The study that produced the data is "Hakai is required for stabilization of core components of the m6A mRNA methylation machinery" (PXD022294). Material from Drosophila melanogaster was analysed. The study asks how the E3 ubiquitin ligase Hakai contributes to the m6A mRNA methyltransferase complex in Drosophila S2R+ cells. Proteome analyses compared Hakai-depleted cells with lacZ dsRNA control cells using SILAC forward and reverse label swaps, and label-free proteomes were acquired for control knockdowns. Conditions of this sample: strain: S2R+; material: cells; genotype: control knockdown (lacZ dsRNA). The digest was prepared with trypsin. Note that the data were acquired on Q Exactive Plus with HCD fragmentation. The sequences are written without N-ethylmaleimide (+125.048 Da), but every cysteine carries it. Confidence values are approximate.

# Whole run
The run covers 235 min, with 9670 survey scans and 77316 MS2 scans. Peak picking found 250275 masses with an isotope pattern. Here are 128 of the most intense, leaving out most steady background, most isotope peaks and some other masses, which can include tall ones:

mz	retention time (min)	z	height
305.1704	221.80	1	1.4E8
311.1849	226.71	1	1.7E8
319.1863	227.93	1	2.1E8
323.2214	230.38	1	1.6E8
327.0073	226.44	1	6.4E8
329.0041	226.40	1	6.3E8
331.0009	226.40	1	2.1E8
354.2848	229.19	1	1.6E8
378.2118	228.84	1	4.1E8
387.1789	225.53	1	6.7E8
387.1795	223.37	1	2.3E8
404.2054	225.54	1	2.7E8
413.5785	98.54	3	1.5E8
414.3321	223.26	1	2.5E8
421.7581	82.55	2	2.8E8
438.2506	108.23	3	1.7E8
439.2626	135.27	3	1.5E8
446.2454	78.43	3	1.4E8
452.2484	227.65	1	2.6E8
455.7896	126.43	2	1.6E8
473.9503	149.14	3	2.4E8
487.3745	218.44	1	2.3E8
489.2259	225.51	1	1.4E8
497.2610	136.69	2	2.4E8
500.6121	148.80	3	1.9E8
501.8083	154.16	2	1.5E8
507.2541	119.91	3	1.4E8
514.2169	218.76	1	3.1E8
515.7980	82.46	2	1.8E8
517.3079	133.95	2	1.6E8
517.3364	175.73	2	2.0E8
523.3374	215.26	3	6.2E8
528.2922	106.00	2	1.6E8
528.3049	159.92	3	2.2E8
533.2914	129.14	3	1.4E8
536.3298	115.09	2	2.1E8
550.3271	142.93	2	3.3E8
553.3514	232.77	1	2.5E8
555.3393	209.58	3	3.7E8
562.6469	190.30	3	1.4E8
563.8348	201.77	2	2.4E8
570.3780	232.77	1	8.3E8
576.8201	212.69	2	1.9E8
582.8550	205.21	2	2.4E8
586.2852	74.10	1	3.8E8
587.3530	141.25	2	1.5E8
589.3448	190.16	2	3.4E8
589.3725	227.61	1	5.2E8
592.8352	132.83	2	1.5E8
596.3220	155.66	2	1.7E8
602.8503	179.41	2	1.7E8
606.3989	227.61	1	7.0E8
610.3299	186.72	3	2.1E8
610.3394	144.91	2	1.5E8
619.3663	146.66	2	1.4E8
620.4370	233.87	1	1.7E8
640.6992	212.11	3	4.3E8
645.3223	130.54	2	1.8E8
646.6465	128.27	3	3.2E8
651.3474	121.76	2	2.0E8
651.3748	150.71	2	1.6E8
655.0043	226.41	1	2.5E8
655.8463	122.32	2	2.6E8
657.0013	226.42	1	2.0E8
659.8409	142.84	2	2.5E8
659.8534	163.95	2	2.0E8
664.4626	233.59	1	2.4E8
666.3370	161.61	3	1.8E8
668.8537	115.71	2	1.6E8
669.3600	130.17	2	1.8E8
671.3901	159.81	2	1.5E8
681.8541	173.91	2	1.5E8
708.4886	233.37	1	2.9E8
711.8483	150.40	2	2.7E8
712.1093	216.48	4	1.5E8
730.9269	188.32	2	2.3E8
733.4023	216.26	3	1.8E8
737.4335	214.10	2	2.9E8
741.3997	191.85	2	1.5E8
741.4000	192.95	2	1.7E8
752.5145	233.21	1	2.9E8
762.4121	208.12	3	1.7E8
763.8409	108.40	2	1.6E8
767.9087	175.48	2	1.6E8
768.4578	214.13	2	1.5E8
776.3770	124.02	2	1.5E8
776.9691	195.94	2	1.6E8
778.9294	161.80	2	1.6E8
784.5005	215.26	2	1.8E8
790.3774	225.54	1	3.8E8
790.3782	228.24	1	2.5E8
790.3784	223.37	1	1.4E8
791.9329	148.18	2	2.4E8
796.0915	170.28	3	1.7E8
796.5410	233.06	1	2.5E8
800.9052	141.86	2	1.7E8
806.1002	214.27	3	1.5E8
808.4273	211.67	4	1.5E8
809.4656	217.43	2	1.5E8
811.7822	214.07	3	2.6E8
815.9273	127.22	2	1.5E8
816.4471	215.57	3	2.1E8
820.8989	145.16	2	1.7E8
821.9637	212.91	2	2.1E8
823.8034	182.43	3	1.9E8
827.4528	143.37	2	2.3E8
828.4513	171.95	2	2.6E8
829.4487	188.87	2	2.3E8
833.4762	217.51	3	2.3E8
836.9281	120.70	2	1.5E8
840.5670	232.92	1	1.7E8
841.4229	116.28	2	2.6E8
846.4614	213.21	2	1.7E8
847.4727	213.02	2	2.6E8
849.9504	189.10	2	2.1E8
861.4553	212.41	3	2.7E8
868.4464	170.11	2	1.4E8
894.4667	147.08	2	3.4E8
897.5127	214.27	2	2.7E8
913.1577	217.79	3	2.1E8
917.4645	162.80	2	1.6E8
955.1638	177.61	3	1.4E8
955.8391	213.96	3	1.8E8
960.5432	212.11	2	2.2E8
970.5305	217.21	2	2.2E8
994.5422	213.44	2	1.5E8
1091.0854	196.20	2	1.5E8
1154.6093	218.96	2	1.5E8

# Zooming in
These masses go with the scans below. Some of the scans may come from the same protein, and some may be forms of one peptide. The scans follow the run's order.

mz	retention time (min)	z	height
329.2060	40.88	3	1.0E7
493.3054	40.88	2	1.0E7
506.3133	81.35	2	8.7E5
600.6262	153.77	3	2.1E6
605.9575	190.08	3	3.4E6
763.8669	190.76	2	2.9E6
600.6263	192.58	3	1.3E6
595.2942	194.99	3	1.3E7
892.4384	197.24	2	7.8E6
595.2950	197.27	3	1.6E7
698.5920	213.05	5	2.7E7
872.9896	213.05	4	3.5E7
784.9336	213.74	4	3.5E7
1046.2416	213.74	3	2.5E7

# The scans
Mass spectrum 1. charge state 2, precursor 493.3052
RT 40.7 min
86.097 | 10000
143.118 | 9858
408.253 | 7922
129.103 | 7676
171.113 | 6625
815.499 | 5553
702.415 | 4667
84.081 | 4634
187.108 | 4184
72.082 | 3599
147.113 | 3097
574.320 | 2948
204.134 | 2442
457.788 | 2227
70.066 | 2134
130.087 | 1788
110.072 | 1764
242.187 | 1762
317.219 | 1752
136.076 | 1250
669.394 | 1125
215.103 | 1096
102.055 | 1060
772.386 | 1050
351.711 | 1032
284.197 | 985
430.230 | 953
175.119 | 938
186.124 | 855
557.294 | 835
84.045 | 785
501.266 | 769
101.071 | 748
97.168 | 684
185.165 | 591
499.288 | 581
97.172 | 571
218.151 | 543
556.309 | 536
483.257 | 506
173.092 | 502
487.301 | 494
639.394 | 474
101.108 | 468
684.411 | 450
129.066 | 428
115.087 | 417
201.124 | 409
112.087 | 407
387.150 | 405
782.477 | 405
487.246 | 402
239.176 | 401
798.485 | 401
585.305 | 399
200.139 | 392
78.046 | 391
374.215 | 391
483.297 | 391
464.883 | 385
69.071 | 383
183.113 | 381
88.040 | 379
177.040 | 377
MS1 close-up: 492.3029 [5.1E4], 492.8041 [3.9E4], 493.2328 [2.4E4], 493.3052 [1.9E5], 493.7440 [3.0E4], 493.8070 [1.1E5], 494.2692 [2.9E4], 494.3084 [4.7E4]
ID: AVIKQELGK
How sure: 99%
Source protein: Hypoxia up-regulated protein 1 (Grp170, O46067)
Ion assignments: 72.082 [immonium V], 84.045 [immonium E-H2O], 84.081 [immonium K-NH3], 86.097 [immonium L/I], 101.071 [immonium Q], 101.108 [immonium K], 102.055 [immonium E], 129.103 [y1-H2O], 130.087 [y1-NH3], 143.118 [a2], 147.113 [y1], 171.113 [b2], 186.124 [y2-H2O], 187.108 [y2-NH3], 204.134 [y2], 242.187 [internal IK], 284.197 [b3], 317.219 [y3], 351.711 [y6++], 408.253 [y7++], 457.788 [y8++], 499.288 [internal IKQE], 556.309 [y5-H2O], 557.294 [y5-NH3], 574.320 [y5], 669.394 [b6], 684.411 [y6-H2O], 702.415 [y6], 782.477 [b7], 815.499 [y7]

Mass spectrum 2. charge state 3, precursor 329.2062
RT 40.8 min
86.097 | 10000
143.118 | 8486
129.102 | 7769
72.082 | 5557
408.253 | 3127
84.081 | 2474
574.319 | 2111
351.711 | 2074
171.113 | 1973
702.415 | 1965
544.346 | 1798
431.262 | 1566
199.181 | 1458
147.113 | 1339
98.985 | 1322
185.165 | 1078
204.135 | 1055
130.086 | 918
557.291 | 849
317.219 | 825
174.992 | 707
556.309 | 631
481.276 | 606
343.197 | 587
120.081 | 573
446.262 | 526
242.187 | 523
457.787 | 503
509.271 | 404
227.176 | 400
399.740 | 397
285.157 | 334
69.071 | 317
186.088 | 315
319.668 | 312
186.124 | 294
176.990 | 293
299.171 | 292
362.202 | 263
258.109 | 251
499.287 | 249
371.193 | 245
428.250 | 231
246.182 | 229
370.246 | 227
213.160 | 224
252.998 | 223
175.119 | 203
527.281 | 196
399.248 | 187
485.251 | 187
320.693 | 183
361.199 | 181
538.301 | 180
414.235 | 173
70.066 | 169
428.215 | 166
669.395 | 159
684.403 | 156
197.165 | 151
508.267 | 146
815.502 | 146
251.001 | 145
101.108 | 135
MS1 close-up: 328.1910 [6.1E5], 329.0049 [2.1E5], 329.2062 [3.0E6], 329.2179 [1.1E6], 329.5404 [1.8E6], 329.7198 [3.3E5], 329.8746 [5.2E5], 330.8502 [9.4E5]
Same neutral mass as scan 1, at another charge and at about the same time. The peaks in common include that scan's y2, y3, y5, y6, y6++, y7, y7++ and y8++.
ID: AVIKQELGK
How sure: 99%
Source protein: Hypoxia up-regulated protein 1 (Grp170, O46067)
Ion assignments: 72.082 [immonium V], 84.081 [immonium K-NH3], 86.097 [immonium L/I], 101.108 [immonium K], 129.102 [y1-H2O], 130.086 [y1-NH3], 143.118 [a2], 147.113 [y1], 171.113 [b2], 185.165 [internal VI-CO], 186.124 [y2-H2O], 204.135 [y2], 213.160 [internal VI], 242.187 [internal IK], 258.109 [internal QE], 317.219 [y3], 343.197 [y6-NH3++], 351.711 [y6++], 370.246 [internal IKQ], 371.193 [internal QEL], 399.248 [y7-H2O++], 399.740 [y7-NH3++], 408.253 [y7++], 428.215 [internal QELG], 428.250 [y4-H2O], 446.262 [y4], 457.787 [y8++], 499.287 [internal IKQE], 556.309 [y5-H2O], 557.291 [y5-NH3], 574.319 [y5], 669.395 [b6], 684.403 [y6-H2O], 702.415 [y6], 815.502 [y7]

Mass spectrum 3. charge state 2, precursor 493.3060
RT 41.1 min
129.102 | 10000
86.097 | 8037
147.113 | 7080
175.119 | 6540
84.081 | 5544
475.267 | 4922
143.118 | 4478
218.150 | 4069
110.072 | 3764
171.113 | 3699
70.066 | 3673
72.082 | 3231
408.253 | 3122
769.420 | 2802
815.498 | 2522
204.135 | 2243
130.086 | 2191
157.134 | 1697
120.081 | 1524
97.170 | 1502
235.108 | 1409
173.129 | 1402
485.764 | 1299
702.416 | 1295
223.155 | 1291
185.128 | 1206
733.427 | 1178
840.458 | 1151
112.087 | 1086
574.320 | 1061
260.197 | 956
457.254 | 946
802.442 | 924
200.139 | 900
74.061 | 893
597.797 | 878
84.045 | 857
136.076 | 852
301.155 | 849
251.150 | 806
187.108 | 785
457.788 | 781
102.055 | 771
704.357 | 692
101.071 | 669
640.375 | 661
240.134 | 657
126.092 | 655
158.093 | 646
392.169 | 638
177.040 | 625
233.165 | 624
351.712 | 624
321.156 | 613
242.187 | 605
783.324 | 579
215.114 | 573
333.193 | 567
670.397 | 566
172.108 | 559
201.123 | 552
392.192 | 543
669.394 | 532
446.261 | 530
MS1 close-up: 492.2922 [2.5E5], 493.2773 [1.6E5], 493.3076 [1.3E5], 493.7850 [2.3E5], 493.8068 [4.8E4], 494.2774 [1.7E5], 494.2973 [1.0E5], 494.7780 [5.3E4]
The same neutral mass as scan 2, at another charge and at about the same time. The peaks in common include that scan's y2, y4, y5, y6, y6++, y7, y7++ and y8++.
ID: AVIKQELGK
How sure: 99%
Source protein: Hypoxia up-regulated protein 1 (Grp170, O46067)
Ion assignments: 72.082 [immonium V], 84.045 [immonium E-H2O], 84.081 [immonium K-NH3], 86.097 [immonium L/I], 101.071 [immonium Q], 102.055 [immonium E], 129.102 [y1-H2O], 130.086 [y1-NH3], 143.118 [a2], 147.113 [y1], 171.113 [b2], 187.108 [y2-NH3], 204.135 [y2], 351.712 [y6++], 408.253 [y7++], 446.261 [y4], 457.788 [y8++], 574.320 [y5], 669.394 [b6], 702.416 [y6], 815.498 [y7]

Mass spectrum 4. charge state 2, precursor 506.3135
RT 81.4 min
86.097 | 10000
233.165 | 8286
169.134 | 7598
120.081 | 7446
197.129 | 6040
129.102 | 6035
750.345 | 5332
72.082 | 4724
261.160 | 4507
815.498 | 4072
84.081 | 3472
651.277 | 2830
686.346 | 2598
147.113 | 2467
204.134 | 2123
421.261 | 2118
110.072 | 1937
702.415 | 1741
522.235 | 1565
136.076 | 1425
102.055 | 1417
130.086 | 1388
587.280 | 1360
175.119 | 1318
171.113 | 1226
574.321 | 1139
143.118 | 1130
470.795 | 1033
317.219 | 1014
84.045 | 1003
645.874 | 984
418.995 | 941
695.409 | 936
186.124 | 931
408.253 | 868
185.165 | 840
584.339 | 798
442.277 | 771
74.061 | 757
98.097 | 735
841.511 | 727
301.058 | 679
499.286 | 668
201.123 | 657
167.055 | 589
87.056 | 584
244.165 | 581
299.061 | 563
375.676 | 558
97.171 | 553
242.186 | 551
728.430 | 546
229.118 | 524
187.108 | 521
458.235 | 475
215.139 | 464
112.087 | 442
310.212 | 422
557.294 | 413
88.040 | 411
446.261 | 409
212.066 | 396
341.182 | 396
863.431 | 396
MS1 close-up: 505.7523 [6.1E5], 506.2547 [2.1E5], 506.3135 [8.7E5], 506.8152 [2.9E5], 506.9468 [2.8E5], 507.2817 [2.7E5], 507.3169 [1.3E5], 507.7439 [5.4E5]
Against scan 3, this peptide measures about 26.01 Da heavier. Recurring here: that scan's y1, y2, y4, y5, y6, y7 and y7++. Moved by the same mass: scan 3's b2 to 197.129, b6 to 695.409.
ID: [Delta:H(2)C(2)]-AVIKQELGK
How sure: 55%
Lower-ranked matches: anything else - 45%
Source protein: Hypoxia up-regulated protein 1 (Grp170, O46067), if the peptide is right
Ion assignments: 72.082 [immonium V], 84.045 [immonium E-H2O], 84.081 [immonium K-NH3], 86.097 [immonium L/I], 102.055 [immonium E], 129.102 [y1-H2O], 130.086 [y1-NH3], 147.113 [y1], 169.134 [a2], 186.124 [y2-H2O], 187.108 [y2-NH3], 197.129 [b2], 204.134 [y2], 310.212 [b3], 317.219 [y3], 408.253 [y7++], 446.261 [y4], 499.286 [internal IKQE], 557.294 [y5-NH3], 574.321 [y5], 695.409 [b6], 702.415 [y6], 815.498 [y7]

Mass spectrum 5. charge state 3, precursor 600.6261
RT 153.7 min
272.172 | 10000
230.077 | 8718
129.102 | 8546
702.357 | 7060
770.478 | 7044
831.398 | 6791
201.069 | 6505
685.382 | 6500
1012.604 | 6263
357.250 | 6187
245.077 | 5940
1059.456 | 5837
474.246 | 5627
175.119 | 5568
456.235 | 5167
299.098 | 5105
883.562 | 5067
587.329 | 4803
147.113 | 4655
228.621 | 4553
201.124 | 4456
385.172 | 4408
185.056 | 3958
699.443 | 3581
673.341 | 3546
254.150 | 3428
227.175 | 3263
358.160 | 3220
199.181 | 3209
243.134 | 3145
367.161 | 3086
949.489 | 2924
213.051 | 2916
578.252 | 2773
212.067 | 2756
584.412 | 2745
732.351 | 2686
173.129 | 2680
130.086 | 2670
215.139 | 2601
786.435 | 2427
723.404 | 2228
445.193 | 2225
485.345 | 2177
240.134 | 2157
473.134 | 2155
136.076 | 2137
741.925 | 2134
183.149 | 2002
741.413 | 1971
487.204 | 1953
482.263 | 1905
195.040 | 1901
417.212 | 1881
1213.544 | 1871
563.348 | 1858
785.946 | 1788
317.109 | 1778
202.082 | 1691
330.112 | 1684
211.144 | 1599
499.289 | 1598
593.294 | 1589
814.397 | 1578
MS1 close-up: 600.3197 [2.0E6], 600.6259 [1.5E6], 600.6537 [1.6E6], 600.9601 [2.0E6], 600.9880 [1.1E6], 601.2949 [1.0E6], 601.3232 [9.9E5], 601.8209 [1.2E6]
ID: EKLEQLCEDLW[Oxidation]PR
How sure: 75%
Lower-ranked matches: anything else - 25%
Source protein: Hypoxia up-regulated protein 1 (Grp170, O46067), if the peptide is right
Ion assignments: 175.119 [y1], 240.134 [b2-H2O], 272.172 [y2], 358.160 [internal EDL], 456.235 [y3-H2O], 473.134 [internal CED], 474.246 [y3], 482.263 [b4-H2O], 499.289 [internal KLEQ], 587.329 [y4], 702.357 [y5], 723.404 [b6-H2O], 741.413 [b6], 831.398 [y6], 1059.456 [y7], 1213.544 [b9]

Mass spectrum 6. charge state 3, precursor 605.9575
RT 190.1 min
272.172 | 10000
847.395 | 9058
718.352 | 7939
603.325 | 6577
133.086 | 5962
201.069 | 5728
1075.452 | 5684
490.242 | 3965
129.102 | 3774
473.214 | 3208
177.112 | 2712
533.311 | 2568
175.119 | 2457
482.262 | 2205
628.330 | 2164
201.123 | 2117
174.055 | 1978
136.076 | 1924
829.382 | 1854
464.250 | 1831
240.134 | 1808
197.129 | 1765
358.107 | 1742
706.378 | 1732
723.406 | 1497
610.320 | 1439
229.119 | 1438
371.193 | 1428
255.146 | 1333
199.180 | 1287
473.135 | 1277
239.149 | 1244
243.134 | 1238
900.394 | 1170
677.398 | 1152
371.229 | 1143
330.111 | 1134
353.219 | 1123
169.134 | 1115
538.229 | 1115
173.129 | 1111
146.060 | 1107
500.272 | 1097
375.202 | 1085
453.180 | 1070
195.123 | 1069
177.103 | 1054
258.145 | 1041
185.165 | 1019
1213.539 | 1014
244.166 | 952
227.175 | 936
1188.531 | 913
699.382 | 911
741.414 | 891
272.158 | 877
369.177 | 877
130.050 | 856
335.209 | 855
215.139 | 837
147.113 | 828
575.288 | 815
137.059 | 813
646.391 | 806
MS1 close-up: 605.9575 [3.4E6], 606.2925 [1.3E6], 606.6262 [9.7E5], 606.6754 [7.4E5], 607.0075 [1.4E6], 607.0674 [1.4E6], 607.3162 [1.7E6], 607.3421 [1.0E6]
ID: EKLEQLCEDLW[Dioxidation]PR
How sure: 90%
Source protein: Hypoxia up-regulated protein 1 (Grp170, O46067)
Ion assignments: 175.119 [y1], 177.112 [b3-H2O++], 201.123 [internal DL-CO], 215.139 [internal LE-CO], 229.119 [internal DL], 240.134 [b2-H2O], 243.134 [internal LE], 255.146 [y2-NH3], 258.145 [b2], 272.172 [y2], 330.111 [internal CE-CO], 353.219 [b3-H2O], 358.107 [internal CE], 371.193 [internal LEQ], 371.229 [b3], 473.135 [internal CED], 473.214 [y3-NH3], 482.262 [b4-H2O], 490.242 [y3], 500.272 [b4], 538.229 [y7++], 603.325 [y4], 610.320 [b5-H2O], 628.330 [b5], 718.352 [y5], 723.406 [b6-H2O], 741.414 [b6], 829.382 [y6-H2O], 847.395 [y6], 1075.452 [y7], 1188.531 [y8], 1213.539 [b9]

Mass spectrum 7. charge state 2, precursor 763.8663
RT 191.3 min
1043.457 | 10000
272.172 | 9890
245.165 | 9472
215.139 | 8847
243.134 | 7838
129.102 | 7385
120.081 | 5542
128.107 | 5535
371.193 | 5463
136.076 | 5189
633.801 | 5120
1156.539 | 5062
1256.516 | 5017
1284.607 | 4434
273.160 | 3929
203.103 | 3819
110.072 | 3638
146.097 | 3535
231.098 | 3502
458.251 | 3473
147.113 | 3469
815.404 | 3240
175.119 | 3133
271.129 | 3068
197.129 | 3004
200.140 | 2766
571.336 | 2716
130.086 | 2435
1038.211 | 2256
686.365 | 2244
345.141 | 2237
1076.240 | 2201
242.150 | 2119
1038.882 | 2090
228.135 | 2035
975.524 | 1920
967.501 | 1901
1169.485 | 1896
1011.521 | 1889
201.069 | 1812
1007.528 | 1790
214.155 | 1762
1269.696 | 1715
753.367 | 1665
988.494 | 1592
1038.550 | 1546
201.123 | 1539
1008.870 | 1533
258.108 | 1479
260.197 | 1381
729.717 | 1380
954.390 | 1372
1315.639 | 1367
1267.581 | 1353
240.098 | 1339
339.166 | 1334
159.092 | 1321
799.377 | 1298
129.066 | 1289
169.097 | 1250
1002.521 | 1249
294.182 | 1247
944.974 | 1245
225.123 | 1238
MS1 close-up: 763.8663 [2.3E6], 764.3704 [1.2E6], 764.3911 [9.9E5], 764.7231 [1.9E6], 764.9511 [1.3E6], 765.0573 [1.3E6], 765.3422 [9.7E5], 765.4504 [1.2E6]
ID: LEQLCEDLWPR
How sure: 99%
Source protein: Hypoxia up-regulated protein 1 (Grp170, O46067)
Ion assignments: 159.092 [immonium W], 175.119 [y1], 215.139 [a2], 225.123 [b2-H2O], 243.134 [b2], 272.172 [y2], 371.193 [b3], 458.251 [y3], 571.336 [y4], 633.801 [y9-H2O++], 686.365 [y5], 815.404 [y6], 1043.457 [y7], 1156.539 [y8], 1267.581 [y9-NH3], 1284.607 [y9]

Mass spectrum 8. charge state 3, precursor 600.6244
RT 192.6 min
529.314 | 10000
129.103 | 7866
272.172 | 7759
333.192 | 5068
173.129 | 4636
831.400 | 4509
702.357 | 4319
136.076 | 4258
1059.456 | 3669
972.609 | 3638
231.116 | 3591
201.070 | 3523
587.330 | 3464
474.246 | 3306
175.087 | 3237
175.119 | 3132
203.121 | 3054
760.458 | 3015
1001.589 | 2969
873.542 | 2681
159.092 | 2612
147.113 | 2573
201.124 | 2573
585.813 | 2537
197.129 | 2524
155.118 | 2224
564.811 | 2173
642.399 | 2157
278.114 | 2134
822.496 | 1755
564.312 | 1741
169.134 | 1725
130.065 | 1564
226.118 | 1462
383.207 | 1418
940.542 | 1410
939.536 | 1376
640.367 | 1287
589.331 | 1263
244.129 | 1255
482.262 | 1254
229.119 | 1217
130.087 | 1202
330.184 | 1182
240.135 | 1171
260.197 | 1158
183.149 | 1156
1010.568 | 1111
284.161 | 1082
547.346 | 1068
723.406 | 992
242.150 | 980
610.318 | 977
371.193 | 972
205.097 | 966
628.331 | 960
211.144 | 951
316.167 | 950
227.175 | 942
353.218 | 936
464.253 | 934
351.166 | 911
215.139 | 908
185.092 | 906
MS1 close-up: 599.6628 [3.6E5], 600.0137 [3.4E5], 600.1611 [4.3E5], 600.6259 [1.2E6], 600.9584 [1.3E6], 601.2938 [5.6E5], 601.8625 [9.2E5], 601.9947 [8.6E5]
Compared with scan 6, this peptide measures about 16.00 Da lighter. The peaks in common include that scan's b5, y1 and y2. Moved by the same mass: that scan's y3 to 474.246, y4 to 587.330, y5 to 702.357, y6 to 831.400, y7 to 1059.456.
ID: EKLEQLCEDLW[Oxidation]PR
How sure: 75%
Lower-ranked matches: anything else - 25%
Source protein: Hypoxia up-regulated protein 1 (Grp170, O46067), if the peptide is right
Ion assignments: 159.092 [immonium W], 175.119 [y1], 240.135 [b2-H2O], 272.172 [y2], 353.218 [b3-H2O], 371.193 [internal LEQ], 474.246 [y3], 482.262 [b4-H2O], 587.330 [y4], 610.318 [b5-H2O], 628.331 [b5], 702.357 [y5], 723.406 [b6-H2O], 831.400 [y6], 1059.456 [y7]

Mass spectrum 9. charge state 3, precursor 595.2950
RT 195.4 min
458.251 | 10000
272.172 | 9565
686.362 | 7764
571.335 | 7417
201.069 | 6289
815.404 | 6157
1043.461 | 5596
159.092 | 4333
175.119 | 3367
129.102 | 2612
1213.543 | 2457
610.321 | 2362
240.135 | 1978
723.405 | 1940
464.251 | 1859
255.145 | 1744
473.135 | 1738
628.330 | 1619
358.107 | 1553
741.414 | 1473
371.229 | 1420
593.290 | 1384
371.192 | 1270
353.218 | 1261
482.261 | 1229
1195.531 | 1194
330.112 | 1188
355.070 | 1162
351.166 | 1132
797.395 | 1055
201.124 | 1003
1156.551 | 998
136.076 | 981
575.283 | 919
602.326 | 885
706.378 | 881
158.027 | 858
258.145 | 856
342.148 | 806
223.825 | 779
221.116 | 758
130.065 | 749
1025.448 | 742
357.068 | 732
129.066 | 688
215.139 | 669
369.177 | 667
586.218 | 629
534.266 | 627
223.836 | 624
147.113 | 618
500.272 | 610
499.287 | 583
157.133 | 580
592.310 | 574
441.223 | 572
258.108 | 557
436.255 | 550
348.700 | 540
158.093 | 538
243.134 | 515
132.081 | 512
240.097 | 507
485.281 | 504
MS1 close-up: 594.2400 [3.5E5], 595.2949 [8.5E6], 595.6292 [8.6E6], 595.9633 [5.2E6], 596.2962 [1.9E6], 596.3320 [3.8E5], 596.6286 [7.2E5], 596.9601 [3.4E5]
Compared with scan 6, the neutral mass is about 31.99 Da lighter. Shared peaks include scan 6's b2, b3, b4, b5, b6, b9, y1 and y2. Shifted by that mass: that scan's y3 to 458.251, y4 to 571.335, y5 to 686.362, y6 to 815.404, y7 to 1043.461.
ID: EKLEQLCEDLWPR
How sure: 99%
Source protein: Hypoxia up-regulated protein 1 (Grp170, O46067)
Ion assignments: 158.093 [y1-NH3], 159.092 [immonium W], 175.119 [y1], 215.139 [internal LE-CO], 221.116 [y3-NH3++], 240.097 [internal EQ-H2O], 240.135 [b2-H2O], 243.134 [internal LE], 255.145 [y2-NH3], 258.108 [internal EQ], 258.145 [b2], 272.172 [y2], 330.112 [internal CE-CO], 342.148 [internal LC], 353.218 [b3-H2O], 358.107 [internal CE], 371.192 [internal LEQ], 371.229 [b3], 441.223 [y3-NH3], 458.251 [y3], 473.135 [internal CED], 482.261 [b4-H2O], 499.287 [internal KLEQ], 500.272 [b4], 571.335 [y4], 586.218 [internal LCED], 610.321 [b5-H2O], 628.330 [b5], 686.362 [y5], 723.405 [b6-H2O], 741.414 [b6], 797.395 [y6-H2O], 815.404 [y6], 1025.448 [y7-H2O], 1043.461 [y7], 1156.551 [y8], 1195.531 [b9-H2O], 1213.543 [b9]

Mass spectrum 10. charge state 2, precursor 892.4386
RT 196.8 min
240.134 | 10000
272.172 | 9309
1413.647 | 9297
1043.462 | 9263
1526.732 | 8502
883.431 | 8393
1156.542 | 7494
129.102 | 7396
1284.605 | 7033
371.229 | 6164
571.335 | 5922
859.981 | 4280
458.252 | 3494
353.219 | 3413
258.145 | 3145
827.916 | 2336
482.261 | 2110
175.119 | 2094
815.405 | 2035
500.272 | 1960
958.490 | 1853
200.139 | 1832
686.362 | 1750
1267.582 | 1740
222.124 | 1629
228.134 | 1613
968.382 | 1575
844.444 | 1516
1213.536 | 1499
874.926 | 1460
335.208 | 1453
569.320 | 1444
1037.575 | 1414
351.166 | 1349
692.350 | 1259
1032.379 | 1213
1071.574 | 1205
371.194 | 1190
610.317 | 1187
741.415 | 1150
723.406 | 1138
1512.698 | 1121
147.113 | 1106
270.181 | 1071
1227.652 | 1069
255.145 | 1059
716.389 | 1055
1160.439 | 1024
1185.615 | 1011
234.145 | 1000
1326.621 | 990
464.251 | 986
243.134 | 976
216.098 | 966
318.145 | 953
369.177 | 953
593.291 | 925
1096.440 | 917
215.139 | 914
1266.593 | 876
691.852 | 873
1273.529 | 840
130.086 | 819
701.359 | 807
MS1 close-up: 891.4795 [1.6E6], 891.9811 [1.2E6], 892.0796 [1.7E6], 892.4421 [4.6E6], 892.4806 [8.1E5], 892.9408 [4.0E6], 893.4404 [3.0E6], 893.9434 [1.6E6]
The same neutral mass as scan 9, at another charge. Recurring here: that scan's y1, y2, y3, y4, y5, y6, y7 and y8.
ID: EKLEQLCEDLWPR
How sure: 99%
Source protein: Hypoxia up-regulated protein 1 (Grp170, O46067)
Ion assignments: 175.119 [y1], 215.139 [internal LE-CO], 240.134 [b2-H2O], 243.134 [internal LE], 255.145 [y2-NH3], 258.145 [b2], 272.172 [y2], 353.219 [b3-H2O], 371.194 [internal LEQ], 371.229 [b3], 458.252 [y3], 482.261 [b4-H2O], 500.272 [b4], 571.335 [y4], 610.317 [b5-H2O], 686.362 [y5], 723.406 [b6-H2O], 741.415 [b6], 815.405 [y6], 827.916 [y12++], 883.431 [p-H2O++], 1043.462 [y7], 1156.542 [y8], 1213.536 [b9], 1266.593 [y9-H2O], 1267.582 [y9-NH3], 1284.605 [y9], 1326.621 [b10], 1413.647 [y10], 1512.698 [b11], 1526.732 [y11]

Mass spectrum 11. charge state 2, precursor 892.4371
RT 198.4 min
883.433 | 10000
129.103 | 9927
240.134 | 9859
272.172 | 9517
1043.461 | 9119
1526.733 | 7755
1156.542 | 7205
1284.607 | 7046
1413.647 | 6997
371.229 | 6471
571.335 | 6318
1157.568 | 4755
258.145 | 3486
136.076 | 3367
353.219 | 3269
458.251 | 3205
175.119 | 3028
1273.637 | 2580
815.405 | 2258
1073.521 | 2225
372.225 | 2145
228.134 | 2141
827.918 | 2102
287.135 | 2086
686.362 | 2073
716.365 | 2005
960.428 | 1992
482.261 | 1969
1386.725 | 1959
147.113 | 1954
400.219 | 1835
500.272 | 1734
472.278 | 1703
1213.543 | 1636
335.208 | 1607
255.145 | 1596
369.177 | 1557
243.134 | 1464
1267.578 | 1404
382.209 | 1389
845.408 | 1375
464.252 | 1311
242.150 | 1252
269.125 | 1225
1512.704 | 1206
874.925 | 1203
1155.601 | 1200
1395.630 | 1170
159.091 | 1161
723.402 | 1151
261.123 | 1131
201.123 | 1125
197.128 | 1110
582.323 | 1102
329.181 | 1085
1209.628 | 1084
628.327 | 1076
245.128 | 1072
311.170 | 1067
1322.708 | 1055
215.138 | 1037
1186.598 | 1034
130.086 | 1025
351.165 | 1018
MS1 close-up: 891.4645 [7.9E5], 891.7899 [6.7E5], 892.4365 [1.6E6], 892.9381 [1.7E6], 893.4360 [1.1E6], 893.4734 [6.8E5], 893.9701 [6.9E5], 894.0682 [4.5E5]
Same precursor as scan 10, but 2 min later. Shared peaks include scan 10's y5, y6, y7, y8, y9, y10, y11 and y12++.
ID: EKLEQLCEDLWPR
How sure: 99%
Source protein: Hypoxia up-regulated protein 1 (Grp170, O46067)
Ion assignments: 159.091 [immonium W], 175.119 [y1], 215.138 [internal LE-CO], 240.134 [b2-H2O], 242.150 [internal QL], 243.134 [internal LE], 255.145 [y2-NH3], 258.145 [b2], 272.172 [y2], 353.219 [b3-H2O], 371.229 [b3], 458.251 [y3], 472.278 [a4], 482.261 [b4-H2O], 500.272 [b4], 571.335 [y4], 628.327 [b5], 686.362 [y5], 723.402 [b6-H2O], 815.405 [y6], 827.918 [y12++], 883.433 [p-H2O++], 1043.461 [y7], 1156.542 [y8], 1213.543 [b9], 1267.578 [y9-NH3], 1284.607 [y9], 1395.630 [y10-H2O], 1413.647 [y10], 1512.704 [b11], 1526.733 [y11]

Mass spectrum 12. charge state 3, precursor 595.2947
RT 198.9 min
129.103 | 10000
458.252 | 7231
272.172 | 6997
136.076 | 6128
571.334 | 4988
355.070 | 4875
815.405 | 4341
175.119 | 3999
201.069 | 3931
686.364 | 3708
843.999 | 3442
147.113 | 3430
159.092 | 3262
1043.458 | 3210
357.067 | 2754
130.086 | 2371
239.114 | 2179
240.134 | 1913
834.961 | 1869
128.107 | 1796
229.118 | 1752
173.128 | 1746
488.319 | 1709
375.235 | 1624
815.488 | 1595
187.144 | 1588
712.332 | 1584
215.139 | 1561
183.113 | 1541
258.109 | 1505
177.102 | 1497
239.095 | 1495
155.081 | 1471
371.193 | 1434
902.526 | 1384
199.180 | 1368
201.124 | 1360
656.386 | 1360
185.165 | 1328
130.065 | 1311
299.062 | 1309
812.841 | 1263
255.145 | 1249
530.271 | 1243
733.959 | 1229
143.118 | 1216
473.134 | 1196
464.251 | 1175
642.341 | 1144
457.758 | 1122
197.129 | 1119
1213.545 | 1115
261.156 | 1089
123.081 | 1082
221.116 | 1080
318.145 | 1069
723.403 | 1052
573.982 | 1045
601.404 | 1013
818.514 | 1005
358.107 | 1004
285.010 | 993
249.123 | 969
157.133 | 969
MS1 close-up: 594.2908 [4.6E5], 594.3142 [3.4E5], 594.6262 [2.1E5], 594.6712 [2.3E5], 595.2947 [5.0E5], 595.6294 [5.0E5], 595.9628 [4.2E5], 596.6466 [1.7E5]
The same neutral mass as scan 10, at another charge, but 2 min later. Shared peaks include scan 10's b9, y1, y2, y3, y4, y5, y6 and y7.
ID: EKLEQLCEDLWPR
How sure: 99%
Source protein: Hypoxia up-regulated protein 1 (Grp170, O46067)
Ion assignments: 159.092 [immonium W], 175.119 [y1], 221.116 [y3-NH3++], 240.134 [b2-H2O], 255.145 [y2-NH3], 272.172 [y2], 371.193 [internal LEQ], 458.252 [y3], 473.134 [internal CED], 571.334 [y4], 686.364 [y5], 723.403 [b6-H2O], 815.405 [y6], 1043.458 [y7], 1213.545 [b9]

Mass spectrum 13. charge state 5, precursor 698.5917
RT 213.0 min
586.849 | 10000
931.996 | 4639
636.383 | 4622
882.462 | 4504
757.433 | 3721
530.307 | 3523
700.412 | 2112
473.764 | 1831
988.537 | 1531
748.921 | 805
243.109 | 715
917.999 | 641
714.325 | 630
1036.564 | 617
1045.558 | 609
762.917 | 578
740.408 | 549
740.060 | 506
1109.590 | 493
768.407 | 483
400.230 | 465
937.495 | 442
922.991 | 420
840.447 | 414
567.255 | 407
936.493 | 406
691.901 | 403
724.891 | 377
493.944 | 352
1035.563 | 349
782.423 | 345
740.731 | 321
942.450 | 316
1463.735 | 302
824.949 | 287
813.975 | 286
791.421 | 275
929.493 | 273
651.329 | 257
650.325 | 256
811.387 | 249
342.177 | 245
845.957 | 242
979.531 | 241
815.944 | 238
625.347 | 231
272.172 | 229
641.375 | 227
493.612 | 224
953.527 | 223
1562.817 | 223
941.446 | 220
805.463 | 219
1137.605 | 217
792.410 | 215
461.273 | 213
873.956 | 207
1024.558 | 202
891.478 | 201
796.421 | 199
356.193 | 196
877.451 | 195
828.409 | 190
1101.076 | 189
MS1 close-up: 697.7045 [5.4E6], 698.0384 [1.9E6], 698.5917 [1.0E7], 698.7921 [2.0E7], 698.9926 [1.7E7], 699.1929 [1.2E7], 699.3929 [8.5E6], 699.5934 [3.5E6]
ID: ATKPLEEALASSHLSLDVINQVILFGGGTRVPR
How sure: 99%
Source protein: Hypoxia up-regulated protein 1 (Grp170, O46067)
Ion assignments: 243.109 [internal NQ], 272.172 [y2], 342.177 [internal NQV], 356.193 [internal INQ], 400.230 [y8++], 473.764 [y9++], 530.307 [y10++], 586.849 [y11++], 636.383 [y12++], 691.901 [y13-NH3++], 700.412 [y13++], 724.891 [b14++], 740.060 [b21+++], 748.921 [y14-NH3++], 757.433 [y14++], 768.407 [b15++], 782.423 [y8-NH3], 805.463 [y15-NH3++], 813.975 [y15++], 815.944 [b16-H2O++], 824.949 [b16++], 840.447 [b8], 873.956 [b17-NH3++], 882.462 [b17++], 922.991 [b18-H2O++], 929.493 [y9-NH3], 931.996 [b18++], 953.527 [b9], 979.531 [b19-H2O++], 988.537 [b19++], 1024.558 [b10], 1036.564 [b20-H2O++], 1045.558 [b20++], 1101.076 [b21-NH3++], 1109.590 [b21++]

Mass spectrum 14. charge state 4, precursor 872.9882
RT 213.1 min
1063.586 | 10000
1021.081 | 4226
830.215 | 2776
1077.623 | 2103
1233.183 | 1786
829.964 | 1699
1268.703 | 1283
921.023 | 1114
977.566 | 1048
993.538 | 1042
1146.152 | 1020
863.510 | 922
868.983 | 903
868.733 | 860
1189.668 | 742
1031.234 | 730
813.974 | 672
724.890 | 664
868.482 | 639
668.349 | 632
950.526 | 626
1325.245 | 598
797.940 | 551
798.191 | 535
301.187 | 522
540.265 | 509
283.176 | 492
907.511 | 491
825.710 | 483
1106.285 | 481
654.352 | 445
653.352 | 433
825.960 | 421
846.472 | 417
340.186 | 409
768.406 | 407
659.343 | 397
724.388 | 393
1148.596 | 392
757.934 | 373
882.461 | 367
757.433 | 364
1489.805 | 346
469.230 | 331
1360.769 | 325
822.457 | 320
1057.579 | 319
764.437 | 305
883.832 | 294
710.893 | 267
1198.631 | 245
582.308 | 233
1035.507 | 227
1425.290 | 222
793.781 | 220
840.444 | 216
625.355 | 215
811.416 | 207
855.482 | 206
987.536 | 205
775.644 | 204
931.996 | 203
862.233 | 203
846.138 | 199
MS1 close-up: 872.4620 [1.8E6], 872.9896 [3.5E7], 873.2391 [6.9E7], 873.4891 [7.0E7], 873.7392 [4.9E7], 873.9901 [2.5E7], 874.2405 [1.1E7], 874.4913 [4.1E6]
The same neutral mass as scan 13, in a different charge state and at about the same time. The peaks in common include that scan's b8, b14++, b15++, b17++, b18++, y14++ and y15++.
ID: ATKPLEEALASSHLSLDVINQVILFGGGTRVPR
How sure: 99%
Source protein: Hypoxia up-regulated protein 1 (Grp170, O46067)
Ion assignments: 283.176 [b3-H2O], 301.187 [b3], 340.186 [internal PLE], 469.230 [internal PLEE], 540.265 [internal PLEEA], 653.352 [internal PLEEAL], 659.343 [b13-H2O++], 668.349 [b13++], 724.890 [b14++], 757.433 [y14++], 757.934 [y14++ isotope], 764.437 [y21+++], 768.406 [b15++], 797.940 [y30++++], 798.191 [y30++++ isotope], 813.974 [y15++], 822.457 [y23+++], 829.964 [y31++++], 830.215 [y31++++ isotope], 840.444 [b8], 846.138 [y24+++], 846.472 [y24+++ isotope], 863.510 [y16++], 868.482 [p-H2O++++], 868.733 [p-NH3++++], 868.983 [p-NH3++++ isotope], 882.461 [b17++], 883.832 [y25+++], 907.511 [y26+++], 921.023 [y17++], 931.996 [b18++], 950.526 [y27+++], 977.566 [y18++], 993.538 [y28+++], 1021.081 [y19++], 1031.234 [y29+++], 1063.586 [y30+++], 1077.623 [y20++], 1106.285 [y31+++], 1146.152 [y21++], 1189.668 [y22++], 1198.631 [b12], 1233.183 [y23++], 1268.703 [y24++], 1325.245 [y25++], 1360.769 [y26++], 1425.290 [y27++], 1489.805 [y28++]

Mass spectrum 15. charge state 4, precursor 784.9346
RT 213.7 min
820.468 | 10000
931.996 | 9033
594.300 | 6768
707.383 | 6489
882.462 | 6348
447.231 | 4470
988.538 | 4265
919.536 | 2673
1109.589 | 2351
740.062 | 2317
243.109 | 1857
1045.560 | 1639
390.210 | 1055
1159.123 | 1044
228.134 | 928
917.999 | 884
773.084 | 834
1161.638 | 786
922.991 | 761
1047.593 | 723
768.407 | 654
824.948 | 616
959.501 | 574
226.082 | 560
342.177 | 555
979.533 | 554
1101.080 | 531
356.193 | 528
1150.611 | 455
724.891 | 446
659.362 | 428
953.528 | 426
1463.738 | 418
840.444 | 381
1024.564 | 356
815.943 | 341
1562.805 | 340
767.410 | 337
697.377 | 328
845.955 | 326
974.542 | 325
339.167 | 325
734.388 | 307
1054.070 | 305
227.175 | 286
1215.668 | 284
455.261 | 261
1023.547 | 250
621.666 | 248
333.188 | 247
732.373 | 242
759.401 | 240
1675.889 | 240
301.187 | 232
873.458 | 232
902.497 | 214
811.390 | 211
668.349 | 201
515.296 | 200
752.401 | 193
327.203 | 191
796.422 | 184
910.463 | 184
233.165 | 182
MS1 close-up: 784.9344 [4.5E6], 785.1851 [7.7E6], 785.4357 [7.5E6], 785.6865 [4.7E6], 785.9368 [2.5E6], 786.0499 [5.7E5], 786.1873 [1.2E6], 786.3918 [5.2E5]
Against scan 13, this peptide measures about 352.21 Da lighter. The peaks in common include scan 13's b15++, b16++, b17++, b18++, b19++, b20++, b21++ and b21+++.
ID: ATKPLEEALASSHLSLDVINQVILFGGGTR
How sure: 90%
Source protein: Hypoxia up-regulated protein 1 (Grp170, O46067)
Ion assignments: 227.175 [internal IL], 228.134 [internal IN], 243.109 [internal NQ], 301.187 [b3], 327.203 [internal TKP], 333.188 [y3], 342.177 [internal NQV], 356.193 [internal INQ], 390.210 [y4], 447.231 [y5], 455.261 [internal VINQ], 515.296 [y10-H2O++], 594.300 [y6], 621.666 [b18+++], 659.362 [b19+++], 668.349 [b13++], 697.377 [b20+++], 707.383 [y7], 724.891 [b14++], 740.062 [b21+++], 759.401 [b15-H2O++], 768.407 [b15++], 773.084 [b22+++], 815.943 [b16-H2O++], 820.468 [y8], 824.948 [b16++], 840.444 [b8], 873.458 [b17-H2O++], 882.462 [b17++], 919.536 [y9], 922.991 [b18-H2O++], 931.996 [b18++], 953.528 [b9], 979.533 [b19-H2O++], 988.538 [b19++], 1024.564 [b10], 1045.560 [b20++], 1047.593 [y10], 1101.080 [b21-NH3++], 1109.589 [b21++], 1150.611 [b22-NH3++], 1159.123 [b22++], 1161.638 [y11], 1215.668 [b23++]

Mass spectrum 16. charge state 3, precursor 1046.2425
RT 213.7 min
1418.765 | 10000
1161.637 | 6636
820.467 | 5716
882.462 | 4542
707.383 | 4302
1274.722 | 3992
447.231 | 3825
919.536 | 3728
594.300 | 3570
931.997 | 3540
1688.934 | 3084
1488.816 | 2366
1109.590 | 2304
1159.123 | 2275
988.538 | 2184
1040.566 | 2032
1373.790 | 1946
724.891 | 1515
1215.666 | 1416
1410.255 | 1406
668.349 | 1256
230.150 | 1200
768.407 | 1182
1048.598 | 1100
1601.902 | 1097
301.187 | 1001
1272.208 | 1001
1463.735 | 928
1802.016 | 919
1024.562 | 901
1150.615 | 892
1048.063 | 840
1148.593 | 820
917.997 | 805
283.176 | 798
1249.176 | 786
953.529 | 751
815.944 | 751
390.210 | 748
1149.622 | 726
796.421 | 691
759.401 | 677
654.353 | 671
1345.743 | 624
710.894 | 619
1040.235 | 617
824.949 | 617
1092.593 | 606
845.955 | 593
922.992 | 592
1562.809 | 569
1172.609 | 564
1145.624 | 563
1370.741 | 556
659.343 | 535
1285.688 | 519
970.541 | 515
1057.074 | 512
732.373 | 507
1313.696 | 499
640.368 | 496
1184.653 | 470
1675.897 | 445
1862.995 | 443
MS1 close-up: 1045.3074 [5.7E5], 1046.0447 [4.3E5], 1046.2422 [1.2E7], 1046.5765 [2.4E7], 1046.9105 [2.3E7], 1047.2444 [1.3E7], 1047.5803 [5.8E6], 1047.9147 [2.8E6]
Same neutral mass as scan 15, at another charge and at about the same time. Shared peaks include that scan's b23++, y4, y5, y6, y7, y8, y9 and y11.
ID: ATKPLEEALASSHLSLDVINQVILFGGGTR
How sure: 99%
Source protein: Hypoxia up-regulated protein 1 (Grp170, O46067)
Ion assignments: 230.150 [internal TK], 283.176 [b3-H2O], 301.187 [b3], 390.210 [y4], 447.231 [y5], 594.300 [y6], 640.368 [b6], 659.343 [b13-H2O++], 668.349 [b13++], 707.383 [y7], 724.891 [b14++], 759.401 [b15-H2O++], 768.407 [b15++], 815.944 [b16-H2O++], 820.467 [y8], 824.949 [b16++], 882.462 [b17++], 919.536 [y9], 922.992 [b18-H2O++], 931.997 [b18++], 953.529 [b9], 988.538 [b19++], 1024.562 [b10], 1040.235 [p-H2O+++], 1040.566 [p-NH3+++], 1048.063 [y20-H2O++], 1057.074 [y20++], 1092.593 [y21++], 1109.590 [b21++], 1150.615 [b22-NH3++], 1159.123 [b22++], 1161.637 [y11], 1184.653 [y23++], 1215.666 [b23++], 1249.176 [y24++], 1272.208 [b24++], 1274.722 [y12], 1313.696 [y25++], 1345.743 [b25++], 1373.790 [y13], 1410.255 [y27-NH3++], 1418.765 [y27++], 1488.816 [y14], 1601.902 [y15], 1688.934 [y16], 1802.016 [y17], 1862.995 [b18]

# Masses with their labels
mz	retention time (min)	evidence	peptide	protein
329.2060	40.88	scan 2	AVIKQELGK	Grp170
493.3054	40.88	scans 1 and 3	AVIKQELGK	Grp170
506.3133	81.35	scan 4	[Delta:H(2)C(2)]-AVIKQELGK (uncertain)	Grp170, if the peptide is right
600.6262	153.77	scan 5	EKLEQLCEDLW[Oxidation]PR (uncertain)	Grp170, if the peptide is right
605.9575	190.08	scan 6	EKLEQLCEDLW[Dioxidation]PR	Grp170
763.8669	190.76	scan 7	LEQLCEDLWPR	Grp170
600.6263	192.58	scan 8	EKLEQLCEDLW[Oxidation]PR (uncertain)	Grp170, if the peptide is right
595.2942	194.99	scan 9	EKLEQLCEDLWPR	Grp170
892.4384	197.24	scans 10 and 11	EKLEQLCEDLWPR	Grp170
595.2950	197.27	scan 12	EKLEQLCEDLWPR	Grp170
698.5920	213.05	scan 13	ATKPLEEALASSHLSLDVINQVILFGGGTRVPR	Grp170
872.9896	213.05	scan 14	ATKPLEEALASSHLSLDVINQVILFGGGTRVPR	Grp170
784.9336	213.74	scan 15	ATKPLEEALASSHLSLDVINQVILFGGGTR	Grp170
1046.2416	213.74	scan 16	ATKPLEEALASSHLSLDVINQVILFGGGTR	Grp170

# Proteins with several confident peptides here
- Scans 1, 2, 3, 6, 7, 9, 10, 11, 12, 13, 14, 15 and 16: 5 peptides of Hypoxia up-regulated protein 1 (Grp170, O46067). These scans cover residues 332-377 and 384-392 of its 923 residues. Scans 4, 5 and 8 may belong here too.